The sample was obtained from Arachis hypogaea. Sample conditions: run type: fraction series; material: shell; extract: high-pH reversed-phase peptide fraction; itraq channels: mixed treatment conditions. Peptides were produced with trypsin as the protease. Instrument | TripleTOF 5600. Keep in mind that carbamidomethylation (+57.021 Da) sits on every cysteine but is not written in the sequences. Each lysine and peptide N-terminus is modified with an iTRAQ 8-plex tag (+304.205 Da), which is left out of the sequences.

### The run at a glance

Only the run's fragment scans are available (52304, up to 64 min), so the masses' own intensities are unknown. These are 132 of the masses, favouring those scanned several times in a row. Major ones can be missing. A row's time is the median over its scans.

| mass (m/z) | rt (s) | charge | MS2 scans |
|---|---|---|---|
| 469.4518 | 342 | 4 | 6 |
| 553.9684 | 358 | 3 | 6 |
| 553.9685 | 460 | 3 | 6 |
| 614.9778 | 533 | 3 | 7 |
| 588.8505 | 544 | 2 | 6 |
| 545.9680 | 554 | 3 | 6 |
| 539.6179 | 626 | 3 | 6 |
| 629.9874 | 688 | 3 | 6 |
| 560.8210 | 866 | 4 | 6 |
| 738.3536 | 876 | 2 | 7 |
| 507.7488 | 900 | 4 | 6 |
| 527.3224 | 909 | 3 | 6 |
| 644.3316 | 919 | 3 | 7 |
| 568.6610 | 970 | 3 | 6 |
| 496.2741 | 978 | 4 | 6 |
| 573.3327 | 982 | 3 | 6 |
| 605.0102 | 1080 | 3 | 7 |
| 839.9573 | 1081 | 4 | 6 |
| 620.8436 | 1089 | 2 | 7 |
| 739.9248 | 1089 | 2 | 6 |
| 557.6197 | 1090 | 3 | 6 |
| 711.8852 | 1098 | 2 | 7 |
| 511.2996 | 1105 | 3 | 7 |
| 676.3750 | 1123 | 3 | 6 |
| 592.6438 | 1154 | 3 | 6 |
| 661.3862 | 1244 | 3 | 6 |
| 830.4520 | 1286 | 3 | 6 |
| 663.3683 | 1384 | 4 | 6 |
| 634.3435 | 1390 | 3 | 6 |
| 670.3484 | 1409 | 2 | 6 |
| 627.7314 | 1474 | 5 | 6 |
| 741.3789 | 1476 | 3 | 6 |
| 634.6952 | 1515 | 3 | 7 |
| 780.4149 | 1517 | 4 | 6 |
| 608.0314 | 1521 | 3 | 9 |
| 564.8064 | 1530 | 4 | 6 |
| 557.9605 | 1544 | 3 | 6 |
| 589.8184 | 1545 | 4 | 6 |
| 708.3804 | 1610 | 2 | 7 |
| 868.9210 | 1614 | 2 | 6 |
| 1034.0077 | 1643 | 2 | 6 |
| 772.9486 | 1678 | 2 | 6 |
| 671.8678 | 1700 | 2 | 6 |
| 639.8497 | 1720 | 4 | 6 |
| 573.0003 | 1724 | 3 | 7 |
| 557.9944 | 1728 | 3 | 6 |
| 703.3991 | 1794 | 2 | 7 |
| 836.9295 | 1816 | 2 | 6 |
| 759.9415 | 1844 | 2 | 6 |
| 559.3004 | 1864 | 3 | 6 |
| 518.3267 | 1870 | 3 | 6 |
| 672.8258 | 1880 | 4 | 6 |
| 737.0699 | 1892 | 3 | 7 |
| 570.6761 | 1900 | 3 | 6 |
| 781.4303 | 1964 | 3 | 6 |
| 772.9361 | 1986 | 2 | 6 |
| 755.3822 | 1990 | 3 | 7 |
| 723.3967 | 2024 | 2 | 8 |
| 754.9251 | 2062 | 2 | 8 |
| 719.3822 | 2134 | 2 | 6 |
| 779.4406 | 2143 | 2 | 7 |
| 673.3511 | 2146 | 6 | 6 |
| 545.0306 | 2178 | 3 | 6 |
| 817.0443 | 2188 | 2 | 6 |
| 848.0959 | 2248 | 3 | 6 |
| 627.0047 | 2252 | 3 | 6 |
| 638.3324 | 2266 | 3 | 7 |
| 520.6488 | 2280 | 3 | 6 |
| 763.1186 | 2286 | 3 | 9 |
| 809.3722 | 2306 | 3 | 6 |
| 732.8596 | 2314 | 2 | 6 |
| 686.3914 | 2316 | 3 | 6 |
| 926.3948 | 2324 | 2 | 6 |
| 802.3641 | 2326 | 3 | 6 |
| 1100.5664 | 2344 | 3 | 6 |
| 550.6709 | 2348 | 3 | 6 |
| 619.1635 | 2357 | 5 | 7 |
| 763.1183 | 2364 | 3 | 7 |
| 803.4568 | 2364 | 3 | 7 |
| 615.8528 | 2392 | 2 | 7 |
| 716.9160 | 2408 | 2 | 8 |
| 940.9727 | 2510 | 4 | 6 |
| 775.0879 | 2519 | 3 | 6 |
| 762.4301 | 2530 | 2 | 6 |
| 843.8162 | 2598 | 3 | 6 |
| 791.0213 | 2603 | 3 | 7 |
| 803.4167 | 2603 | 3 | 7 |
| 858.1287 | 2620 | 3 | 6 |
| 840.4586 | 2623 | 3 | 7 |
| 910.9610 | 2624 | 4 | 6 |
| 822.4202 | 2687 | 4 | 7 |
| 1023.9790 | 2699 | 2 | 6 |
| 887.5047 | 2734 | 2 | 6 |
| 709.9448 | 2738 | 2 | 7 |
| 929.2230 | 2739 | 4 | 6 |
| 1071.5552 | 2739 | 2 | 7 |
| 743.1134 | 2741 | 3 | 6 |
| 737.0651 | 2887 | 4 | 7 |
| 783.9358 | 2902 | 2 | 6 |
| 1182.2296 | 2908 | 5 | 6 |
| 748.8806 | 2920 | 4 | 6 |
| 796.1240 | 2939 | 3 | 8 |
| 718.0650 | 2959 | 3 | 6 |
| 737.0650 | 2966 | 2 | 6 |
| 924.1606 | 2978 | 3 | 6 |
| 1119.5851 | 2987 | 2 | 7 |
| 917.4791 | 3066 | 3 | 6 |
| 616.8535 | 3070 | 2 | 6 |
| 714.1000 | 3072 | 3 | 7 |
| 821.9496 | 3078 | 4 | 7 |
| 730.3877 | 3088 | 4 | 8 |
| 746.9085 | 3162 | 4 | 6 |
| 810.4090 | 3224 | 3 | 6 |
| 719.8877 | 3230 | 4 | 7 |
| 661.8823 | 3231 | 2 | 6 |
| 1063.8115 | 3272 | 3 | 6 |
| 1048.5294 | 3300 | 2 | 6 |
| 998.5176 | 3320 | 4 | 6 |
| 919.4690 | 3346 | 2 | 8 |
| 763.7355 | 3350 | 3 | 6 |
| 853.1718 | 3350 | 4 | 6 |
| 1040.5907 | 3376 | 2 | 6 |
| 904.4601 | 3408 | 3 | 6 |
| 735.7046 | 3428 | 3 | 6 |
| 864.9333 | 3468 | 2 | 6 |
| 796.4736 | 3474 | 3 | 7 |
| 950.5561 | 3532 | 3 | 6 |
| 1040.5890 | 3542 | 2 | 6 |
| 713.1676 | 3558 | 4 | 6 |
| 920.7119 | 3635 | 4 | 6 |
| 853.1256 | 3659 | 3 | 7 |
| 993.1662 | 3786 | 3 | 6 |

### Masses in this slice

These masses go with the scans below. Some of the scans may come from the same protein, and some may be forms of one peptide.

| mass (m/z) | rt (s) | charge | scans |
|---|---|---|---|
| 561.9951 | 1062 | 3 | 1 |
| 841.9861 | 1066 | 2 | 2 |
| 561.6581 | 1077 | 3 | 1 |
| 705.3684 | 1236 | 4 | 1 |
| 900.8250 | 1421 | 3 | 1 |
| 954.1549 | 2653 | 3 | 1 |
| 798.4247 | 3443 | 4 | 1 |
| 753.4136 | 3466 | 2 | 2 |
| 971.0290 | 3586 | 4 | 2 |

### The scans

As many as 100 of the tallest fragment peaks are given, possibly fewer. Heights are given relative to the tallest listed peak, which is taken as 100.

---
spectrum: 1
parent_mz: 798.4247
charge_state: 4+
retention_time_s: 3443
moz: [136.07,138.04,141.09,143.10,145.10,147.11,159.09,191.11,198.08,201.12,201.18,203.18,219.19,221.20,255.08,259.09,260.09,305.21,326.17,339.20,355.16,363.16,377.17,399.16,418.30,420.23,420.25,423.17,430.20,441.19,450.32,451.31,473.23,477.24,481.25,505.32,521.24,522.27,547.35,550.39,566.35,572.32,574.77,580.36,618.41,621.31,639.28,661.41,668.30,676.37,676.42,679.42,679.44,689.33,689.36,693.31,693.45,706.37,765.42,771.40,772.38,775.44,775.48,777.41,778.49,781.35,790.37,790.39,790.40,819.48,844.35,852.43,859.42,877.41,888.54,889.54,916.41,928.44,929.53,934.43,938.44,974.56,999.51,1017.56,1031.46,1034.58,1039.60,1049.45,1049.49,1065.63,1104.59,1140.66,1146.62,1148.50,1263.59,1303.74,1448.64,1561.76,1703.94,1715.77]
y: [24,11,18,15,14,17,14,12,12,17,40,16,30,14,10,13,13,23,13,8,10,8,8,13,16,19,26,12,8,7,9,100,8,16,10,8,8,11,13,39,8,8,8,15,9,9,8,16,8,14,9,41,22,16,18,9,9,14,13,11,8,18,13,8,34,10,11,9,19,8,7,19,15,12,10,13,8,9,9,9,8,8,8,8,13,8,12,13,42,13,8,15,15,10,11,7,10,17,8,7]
Suggested sequence: IEEVLEELDLPEQFHSGDIIEK
Est. probability: 99%
Other contenders: none close
Protein: Uncharacterized protein (Ahy_A06g030304, A0A445CVU1)
Labelled peaks: 451.31 is y1 +K | 580.36 is y2 +E | 693.45 is y3 +I | 1065.63 is y7 | 852.43 is y12++ | 418.30 is b1 +I | 547.35 is b2 +E | 676.37 is b3 +E | 775.44 is b4 +V | 888.54 is b5 +L | 1017.56 is b6 +E | 1146.62 is b7 +E | 676.42 is y3-NH3 | 305.21 is whole tag

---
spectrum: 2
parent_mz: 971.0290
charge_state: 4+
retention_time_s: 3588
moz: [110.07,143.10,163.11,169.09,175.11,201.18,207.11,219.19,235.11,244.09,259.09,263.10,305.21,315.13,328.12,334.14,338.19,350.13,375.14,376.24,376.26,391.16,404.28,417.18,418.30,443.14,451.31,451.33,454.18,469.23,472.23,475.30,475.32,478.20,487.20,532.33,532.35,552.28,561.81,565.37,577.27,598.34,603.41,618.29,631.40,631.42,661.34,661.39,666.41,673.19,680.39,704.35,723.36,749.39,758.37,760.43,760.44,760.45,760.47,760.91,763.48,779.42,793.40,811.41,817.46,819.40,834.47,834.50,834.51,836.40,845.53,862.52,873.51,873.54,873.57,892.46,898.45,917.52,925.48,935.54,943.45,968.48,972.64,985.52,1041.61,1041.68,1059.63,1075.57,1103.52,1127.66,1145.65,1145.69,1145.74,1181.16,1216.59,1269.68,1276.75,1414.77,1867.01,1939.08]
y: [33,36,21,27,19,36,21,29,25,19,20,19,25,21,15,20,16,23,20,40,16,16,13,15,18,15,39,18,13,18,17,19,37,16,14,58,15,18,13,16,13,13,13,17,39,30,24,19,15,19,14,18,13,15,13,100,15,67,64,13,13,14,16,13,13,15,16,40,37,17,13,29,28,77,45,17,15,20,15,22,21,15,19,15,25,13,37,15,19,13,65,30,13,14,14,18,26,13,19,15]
Suggested sequence: AVGVELVSFDQAISTADFISLHMPLTPATNK
Est. probability: 90%
Other contenders: none close
Protein: D-3-phosphoglycerate dehydrogenase (Ahy_B04g068939, A0A444ZB77)
Labelled peaks: 451.31 is y1 +K | 565.37 is y2 +N | 666.41 is y3 +T | 834.50 is y5 +PA | 935.54 is y6 +T | 1145.69 is y8 +PL | 1181.16 is y19++ | 892.46 is y22+++ +DQA | 475.32 is b2 +AV | 532.35 is b3 +G | 760.45 is b5 +VE | 873.54 is b6 +L | 1059.63 is b8 +VS | 817.46 is y5-NH3 | 917.52 is y6-H2O | 1127.66 is y8-H2O | 1041.61 is b8-H2O | 845.53 is a6 | 315.13 is int DQA | 350.13 is int SFD | 391.16 is int FDQ | 478.20 is int SFDQ | 110.07 is immonium H | 305.21 is whole tag

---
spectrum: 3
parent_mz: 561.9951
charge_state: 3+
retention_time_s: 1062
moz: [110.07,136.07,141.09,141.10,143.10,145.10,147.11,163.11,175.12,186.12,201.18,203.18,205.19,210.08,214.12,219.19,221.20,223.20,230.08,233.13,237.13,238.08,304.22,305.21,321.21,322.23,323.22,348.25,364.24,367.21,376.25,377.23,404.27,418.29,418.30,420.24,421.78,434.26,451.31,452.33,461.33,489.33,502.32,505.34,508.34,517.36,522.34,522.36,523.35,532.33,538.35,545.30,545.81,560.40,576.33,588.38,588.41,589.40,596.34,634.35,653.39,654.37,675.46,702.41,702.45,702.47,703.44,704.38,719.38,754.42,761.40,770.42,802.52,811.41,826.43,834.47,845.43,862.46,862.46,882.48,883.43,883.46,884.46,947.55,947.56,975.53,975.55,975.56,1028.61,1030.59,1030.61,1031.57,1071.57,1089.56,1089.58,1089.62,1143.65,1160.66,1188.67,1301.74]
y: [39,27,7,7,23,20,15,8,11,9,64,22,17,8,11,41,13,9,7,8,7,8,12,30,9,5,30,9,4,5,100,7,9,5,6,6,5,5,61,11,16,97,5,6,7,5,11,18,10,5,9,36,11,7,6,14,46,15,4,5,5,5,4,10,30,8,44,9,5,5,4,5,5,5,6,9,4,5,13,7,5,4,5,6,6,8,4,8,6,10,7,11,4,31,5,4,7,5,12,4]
Suggested sequence: ALVNVGGDMAK with an M+1 precursor
Est. probability: 98%
Other contenders: none close
Protein: transaldolase (Ahy_B01g053827, A0A445ASR2)
Labelled peaks: 451.31 is y1 +K | 522.36 is y2 +A | 653.39 is y3 +M | 882.48 is y6 +GGD | 654.37 is y10++ | 376.25 is b1 +A | 489.33 is b2 +L | 588.41 is b3 +V | 702.45 is b4 +N | 1030.59 is b8 | 505.34 is y2-NH3 | 348.25 is a1 | 461.33 is a2 | 214.12 is int VGG | 230.08 is int GGD

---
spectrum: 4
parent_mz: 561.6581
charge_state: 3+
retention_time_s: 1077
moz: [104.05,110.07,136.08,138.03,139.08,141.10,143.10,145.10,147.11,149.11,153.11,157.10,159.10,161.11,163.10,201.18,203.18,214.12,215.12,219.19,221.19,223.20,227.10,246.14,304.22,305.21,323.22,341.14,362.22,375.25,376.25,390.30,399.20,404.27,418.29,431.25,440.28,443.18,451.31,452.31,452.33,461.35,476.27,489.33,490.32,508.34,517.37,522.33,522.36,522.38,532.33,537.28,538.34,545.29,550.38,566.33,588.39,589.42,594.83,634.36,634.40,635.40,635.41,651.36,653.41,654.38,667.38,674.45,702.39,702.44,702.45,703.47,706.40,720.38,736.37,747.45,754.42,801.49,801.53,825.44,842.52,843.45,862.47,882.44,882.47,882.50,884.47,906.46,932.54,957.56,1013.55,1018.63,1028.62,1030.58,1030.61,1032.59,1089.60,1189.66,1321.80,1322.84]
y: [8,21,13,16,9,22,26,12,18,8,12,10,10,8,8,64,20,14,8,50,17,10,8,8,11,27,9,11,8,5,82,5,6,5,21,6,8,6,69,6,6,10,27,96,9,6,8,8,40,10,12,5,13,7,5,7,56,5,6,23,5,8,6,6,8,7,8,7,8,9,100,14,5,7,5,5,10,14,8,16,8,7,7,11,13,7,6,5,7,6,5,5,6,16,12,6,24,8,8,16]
Suggested sequence: ALVNVGGDMAK
Est. probability: 99%
Other contenders: none close
Protein: transaldolase (Ahy_B01g053827, A0A445ASR2)
Labelled peaks: 451.31 is y1 +K | 522.36 is y2 +A | 653.41 is y3 +M | 825.44 is y5 +GD | 882.47 is y6 +G | 376.25 is b1 +A | 489.33 is b2 +L | 588.39 is b3 +V | 702.45 is b4 +N | 1030.58 is b8 | 1013.55 is b8-NH3 | 674.45 is a4 | 214.12 is int VGG | 104.05 is immonium M

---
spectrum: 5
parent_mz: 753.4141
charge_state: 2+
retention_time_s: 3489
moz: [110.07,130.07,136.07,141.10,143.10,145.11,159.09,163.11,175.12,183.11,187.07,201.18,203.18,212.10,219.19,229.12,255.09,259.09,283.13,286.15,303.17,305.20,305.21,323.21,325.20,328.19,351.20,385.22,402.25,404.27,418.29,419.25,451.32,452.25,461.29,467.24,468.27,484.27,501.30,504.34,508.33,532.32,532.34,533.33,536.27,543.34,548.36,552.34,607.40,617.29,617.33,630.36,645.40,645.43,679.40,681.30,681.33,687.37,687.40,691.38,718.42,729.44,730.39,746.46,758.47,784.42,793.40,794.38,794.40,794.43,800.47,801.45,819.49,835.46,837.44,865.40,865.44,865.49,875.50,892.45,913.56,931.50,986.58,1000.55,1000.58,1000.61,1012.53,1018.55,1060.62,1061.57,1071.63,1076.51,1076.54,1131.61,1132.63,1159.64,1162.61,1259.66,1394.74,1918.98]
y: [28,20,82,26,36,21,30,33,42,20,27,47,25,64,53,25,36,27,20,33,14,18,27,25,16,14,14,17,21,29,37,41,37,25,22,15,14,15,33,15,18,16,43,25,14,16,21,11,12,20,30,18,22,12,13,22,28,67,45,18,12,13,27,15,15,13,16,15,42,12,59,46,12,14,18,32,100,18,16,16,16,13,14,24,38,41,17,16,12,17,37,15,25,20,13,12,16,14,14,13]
Suggested sequence: unknown

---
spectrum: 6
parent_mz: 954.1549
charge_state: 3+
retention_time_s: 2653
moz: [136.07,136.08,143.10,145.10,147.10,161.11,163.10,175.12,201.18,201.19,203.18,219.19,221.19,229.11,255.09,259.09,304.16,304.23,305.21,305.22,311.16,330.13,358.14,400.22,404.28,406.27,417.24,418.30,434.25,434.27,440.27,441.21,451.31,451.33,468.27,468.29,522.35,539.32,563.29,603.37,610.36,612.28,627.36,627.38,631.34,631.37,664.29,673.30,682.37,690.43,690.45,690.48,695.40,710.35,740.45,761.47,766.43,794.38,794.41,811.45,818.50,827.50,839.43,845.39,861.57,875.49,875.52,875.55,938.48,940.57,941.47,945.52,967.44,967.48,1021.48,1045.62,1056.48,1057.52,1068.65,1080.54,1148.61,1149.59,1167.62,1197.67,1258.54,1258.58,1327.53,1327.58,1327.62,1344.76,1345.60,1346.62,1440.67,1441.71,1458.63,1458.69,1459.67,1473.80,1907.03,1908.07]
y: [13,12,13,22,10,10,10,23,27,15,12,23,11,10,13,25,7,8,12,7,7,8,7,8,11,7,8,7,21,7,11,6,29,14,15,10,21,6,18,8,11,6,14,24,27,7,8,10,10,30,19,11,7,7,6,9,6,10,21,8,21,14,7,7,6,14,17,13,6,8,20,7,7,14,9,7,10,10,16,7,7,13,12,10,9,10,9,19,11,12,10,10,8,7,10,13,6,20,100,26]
Suggested sequence: YYYFDSDSLVEEAVGGAPAAK
Est. probability: 99%
Other contenders: none close
Protein: Inactive shikimate kinase like 1, chloroplastic (Ahy_A10g050633, A0A445BA05)
Labelled peaks: 451.31 is y1 +K | 522.35 is y2 +A | 690.45 is y4 +PA | 761.47 is y5 +A | 818.50 is y6 +G | 875.52 is y7 +G | 1045.62 is y9 +AV | 468.27 is b1 +Y | 631.34 is b2 +Y | 794.41 is b3 +Y | 941.47 is b4 +F | 1056.48 is b5 +D | 1258.58 is b7 +SD | 1345.60 is b8 +S | 1458.69 is b9 +L | 1327.58 is b8-H2O | 1440.67 is b9-H2O | 330.13 is int EEA | 136.08 is immonium Y

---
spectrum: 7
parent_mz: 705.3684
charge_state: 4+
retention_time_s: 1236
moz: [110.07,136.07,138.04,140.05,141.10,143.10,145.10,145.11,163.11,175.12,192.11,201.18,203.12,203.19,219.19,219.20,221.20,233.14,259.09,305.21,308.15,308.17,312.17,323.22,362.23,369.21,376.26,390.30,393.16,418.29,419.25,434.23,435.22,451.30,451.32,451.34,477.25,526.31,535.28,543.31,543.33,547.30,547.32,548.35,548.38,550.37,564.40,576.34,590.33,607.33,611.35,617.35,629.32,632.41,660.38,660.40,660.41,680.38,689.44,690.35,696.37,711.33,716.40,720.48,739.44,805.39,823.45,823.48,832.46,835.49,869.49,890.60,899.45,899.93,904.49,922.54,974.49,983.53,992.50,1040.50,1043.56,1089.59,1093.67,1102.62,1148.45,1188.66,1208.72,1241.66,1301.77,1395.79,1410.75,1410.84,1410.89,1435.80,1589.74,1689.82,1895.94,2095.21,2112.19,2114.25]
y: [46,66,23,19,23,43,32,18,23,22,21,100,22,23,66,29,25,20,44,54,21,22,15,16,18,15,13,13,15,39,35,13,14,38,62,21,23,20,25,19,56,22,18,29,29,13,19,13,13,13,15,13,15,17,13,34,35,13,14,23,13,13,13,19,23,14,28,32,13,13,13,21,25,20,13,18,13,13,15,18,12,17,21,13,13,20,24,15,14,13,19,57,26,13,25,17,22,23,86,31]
Suggested sequence: GGQIYVVTDSSDRDPANPVPGTLR
Est. probability: 70%
Other contenders: none close
Protein: Pectate lyase (Ahy_B09g099797, A0A444XUQ8), if the peptide is right
Labelled peaks: 175.12 is y1 +R | 543.33 is y5 | 739.44 is y7 +PV | 362.23 is b1 +G | 419.25 is b2 +G | 547.32 is b3 +Q | 660.40 is b4 +I | 823.45 is b5 +Y | 922.54 is b6 +V | 899.45 is b14++ | 1040.50 is b17++ +PAN | 835.49 is y8-H2O | 974.49 is b16-H2O++ | 632.41 is a4 | 136.07 is immonium Y | 305.21 is whole tag

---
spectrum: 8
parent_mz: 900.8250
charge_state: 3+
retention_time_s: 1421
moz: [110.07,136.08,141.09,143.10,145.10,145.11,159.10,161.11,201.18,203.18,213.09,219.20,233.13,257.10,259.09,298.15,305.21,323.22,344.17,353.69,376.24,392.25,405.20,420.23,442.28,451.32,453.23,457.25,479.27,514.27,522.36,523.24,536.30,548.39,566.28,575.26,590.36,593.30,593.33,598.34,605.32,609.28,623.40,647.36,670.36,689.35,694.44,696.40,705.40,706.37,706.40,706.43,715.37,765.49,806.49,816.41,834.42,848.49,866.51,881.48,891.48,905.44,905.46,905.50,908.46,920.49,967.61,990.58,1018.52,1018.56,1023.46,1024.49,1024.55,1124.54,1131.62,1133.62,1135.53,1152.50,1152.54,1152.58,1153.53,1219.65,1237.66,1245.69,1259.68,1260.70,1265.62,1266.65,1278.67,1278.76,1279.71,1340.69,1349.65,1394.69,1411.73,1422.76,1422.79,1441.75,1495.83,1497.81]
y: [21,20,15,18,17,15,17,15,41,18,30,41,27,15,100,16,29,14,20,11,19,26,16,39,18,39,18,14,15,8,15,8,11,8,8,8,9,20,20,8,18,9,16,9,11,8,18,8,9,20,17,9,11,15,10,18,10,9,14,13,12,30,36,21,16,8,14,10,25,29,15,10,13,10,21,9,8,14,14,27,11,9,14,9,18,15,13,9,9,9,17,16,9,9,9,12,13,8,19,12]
Suggested sequence: N[+0.9840]GQTQALIQYPDVTTAATAK
Est. probability: 98%
Other contenders: none close
Protein: RRM domain-containing protein (Ahy_A10g047665, A0A445B374)
Labelled peaks: 451.32 is y1 +K | 522.36 is y2 +A | 623.40 is y3 +T | 694.44 is y4 +A | 765.49 is y5 +A | 866.51 is y6 +T | 420.23 is b1 +N[+0.9840] | 605.32 is b3 +GQ | 706.37 is b4 +T | 834.42 is b5 +Q | 905.46 is b6 +A | 1018.56 is b7 +L | 1131.62 is b8 +I | 1259.68 is b9 +Q | 1422.76 is b10 +Y | 1260.70 is y10-H2O | 816.41 is b5-H2O | 392.25 is a1 | 136.08 is immonium Y | 305.21 is whole tag

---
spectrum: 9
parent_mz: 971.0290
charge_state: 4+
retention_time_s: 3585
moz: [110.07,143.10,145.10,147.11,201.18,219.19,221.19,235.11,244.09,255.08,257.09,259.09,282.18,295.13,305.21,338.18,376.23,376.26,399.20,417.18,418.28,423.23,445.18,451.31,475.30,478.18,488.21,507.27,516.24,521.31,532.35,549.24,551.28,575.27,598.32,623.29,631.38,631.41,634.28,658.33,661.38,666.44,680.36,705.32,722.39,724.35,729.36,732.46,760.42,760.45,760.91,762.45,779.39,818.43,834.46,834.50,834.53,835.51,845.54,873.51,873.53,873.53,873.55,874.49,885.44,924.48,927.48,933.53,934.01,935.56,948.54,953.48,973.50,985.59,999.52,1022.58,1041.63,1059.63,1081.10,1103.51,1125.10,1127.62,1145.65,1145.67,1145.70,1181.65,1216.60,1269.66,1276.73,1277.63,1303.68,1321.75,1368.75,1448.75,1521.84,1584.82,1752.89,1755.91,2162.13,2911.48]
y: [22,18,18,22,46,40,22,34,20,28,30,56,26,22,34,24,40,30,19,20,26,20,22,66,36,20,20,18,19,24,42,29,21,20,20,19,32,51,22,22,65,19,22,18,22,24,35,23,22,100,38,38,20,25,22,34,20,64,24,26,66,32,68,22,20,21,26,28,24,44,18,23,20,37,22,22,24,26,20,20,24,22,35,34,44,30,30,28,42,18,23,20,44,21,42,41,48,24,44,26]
Same precursor as scan 2 and at about the same time. Shared peaks include that scan's b3, b5, b6, b8, y5, y6 and y8.
Suggested sequence: AVGVELVSFDQAISTADFISLHMPLTPATNK
Est. probability: 90%
Other contenders: none close
Protein: D-3-phosphoglycerate dehydrogenase (Ahy_B04g068939, A0A444ZB77)
Labelled peaks: 834.50 is y5 | 935.56 is y6 +T | 1145.67 is y8 +PL | 1276.73 is y9 +M | 1081.10 is y17++ | 376.26 is b1 +A | 532.35 is b3 +VG | 631.41 is b4 +V | 760.45 is b5 +E | 873.53 is b6 +L | 1059.63 is b8 +VS | 1321.75 is b10 +FD | 1368.75 is b23++ | 1041.63 is b8-H2O | 732.46 is a5 | 845.54 is a6 | 110.07 is immonium H

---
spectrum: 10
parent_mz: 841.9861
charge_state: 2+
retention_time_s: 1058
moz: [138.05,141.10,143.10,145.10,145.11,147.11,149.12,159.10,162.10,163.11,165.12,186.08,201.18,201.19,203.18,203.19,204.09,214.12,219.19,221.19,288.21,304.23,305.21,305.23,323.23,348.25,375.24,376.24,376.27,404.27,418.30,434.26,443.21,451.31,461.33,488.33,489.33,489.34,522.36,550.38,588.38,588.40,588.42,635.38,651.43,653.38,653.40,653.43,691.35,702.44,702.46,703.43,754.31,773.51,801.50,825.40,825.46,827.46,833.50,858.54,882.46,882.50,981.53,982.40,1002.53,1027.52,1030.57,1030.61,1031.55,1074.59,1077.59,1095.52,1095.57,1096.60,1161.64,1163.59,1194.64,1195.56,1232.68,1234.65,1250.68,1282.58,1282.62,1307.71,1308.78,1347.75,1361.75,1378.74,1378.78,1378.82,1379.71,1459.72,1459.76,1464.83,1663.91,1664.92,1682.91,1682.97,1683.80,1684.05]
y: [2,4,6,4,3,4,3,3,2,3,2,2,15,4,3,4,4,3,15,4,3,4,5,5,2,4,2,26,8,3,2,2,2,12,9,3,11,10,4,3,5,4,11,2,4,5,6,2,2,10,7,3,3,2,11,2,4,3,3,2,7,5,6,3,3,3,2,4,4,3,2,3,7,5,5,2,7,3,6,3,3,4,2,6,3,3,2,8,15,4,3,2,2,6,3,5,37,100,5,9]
The same neutral mass as scan 4, at another charge and at about the same time. Recurring here: that scan's b2, b3, b4, b8, y1, y2, y3 and y6.
Suggested sequence: ALVNVGGDMAK
Est. probability: 99%
Other contenders: none close
Protein: transaldolase (Ahy_B01g053827, A0A445ASR2)
Labelled peaks: 451.31 is y1 +K | 522.36 is y2 +A | 653.40 is y3 +M | 882.46 is y6 +GGD | 981.53 is y7 +V | 1095.57 is y8 +N | 1194.64 is y9 +V | 1307.71 is y10 +L | 376.24 is b1 +A | 489.34 is b2 +L | 588.40 is b3 +V | 702.44 is b4 +N | 801.50 is b5 +V | 858.54 is b6 +G | 1030.57 is b8 +GD | 1161.64 is b9 +M | 1232.68 is b10 +A | 348.25 is a1 | 461.33 is a2 | 773.51 is a5 | 1682.97 is p | 214.12 is int VGG | 305.21 is whole tag

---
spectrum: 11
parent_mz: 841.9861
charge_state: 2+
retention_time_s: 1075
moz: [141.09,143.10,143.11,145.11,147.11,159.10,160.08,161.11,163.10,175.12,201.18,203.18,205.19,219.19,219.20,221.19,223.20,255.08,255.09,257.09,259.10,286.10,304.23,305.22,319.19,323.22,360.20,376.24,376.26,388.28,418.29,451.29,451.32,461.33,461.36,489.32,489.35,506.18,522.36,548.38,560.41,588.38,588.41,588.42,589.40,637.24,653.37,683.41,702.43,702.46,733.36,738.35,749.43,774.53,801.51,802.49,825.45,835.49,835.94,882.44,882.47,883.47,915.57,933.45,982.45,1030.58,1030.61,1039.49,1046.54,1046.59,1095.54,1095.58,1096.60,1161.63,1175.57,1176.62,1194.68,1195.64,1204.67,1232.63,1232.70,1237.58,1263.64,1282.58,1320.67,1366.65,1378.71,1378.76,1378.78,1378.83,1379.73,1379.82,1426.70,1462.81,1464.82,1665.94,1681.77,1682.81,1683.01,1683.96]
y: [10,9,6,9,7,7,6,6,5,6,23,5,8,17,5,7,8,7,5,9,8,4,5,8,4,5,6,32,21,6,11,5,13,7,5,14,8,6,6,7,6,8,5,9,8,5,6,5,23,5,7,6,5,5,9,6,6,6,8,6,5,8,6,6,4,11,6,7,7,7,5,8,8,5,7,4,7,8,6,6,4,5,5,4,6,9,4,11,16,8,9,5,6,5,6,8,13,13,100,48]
Same precursor as scan 10 and at about the same time. Recurring here: scan 10's b3, b4, b5, b8, b9, y2, y6 and y8.
Suggested sequence: ALVNVGGDMAK
Est. probability: 90%
Other contenders: none close
Protein: transaldolase (Ahy_B01g053827, A0A445ASR2)
Labelled peaks: 451.32 is y1 +K | 522.36 is y2 +A | 825.45 is y5 +GDM | 882.47 is y6 +G | 1095.58 is y8 +NV | 588.41 is b3 +ALV | 702.43 is b4 +N | 801.51 is b5 +V | 915.57 is b7 +GG | 1030.58 is b8 +D | 1161.63 is b9 +M | 1176.62 is y9-H2O | 560.41 is a3

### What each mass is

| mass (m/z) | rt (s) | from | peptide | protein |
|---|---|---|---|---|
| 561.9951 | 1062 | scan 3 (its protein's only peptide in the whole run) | ALVNVGGDMAK with an M+1 precursor | transaldolase (A0A445ASR2) (rests on one peptide) |
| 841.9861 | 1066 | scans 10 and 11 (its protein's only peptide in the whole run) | ALVNVGGDMAK | transaldolase (A0A445ASR2) (rests on one peptide) |
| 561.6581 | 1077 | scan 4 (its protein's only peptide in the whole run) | ALVNVGGDMAK | transaldolase (A0A445ASR2) (rests on one peptide) |
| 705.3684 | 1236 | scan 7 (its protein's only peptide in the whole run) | GGQIYVVTDSSDRDPANPVPGTLR (uncertain) | Pectate lyase (A0A444XUQ8), if the peptide is right (rests on one peptide) |
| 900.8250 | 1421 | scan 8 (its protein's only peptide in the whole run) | N[+0.9840]GQTQALIQYPDVTTAATAK | RRM domain-containing protein (A0A445B374) (rests on one peptide) |
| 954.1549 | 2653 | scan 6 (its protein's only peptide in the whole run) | YYYFDSDSLVEEAVGGAPAAK | Inactive shikimate kinase like 1, chloroplastic (A0A445BA05) (rests on one peptide) |
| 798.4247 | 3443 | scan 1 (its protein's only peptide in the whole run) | IEEVLEELDLPEQFHSGDIIEK | Uncharacterized protein (A0A445CVU1) (rests on one peptide) |
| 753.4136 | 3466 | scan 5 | not assigned | - |
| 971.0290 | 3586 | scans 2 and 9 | AVGVELVSFDQAISTADFISLHMPLTPATNK | D-3-phosphoglycerate dehydrogenase (A0A444ZB77) |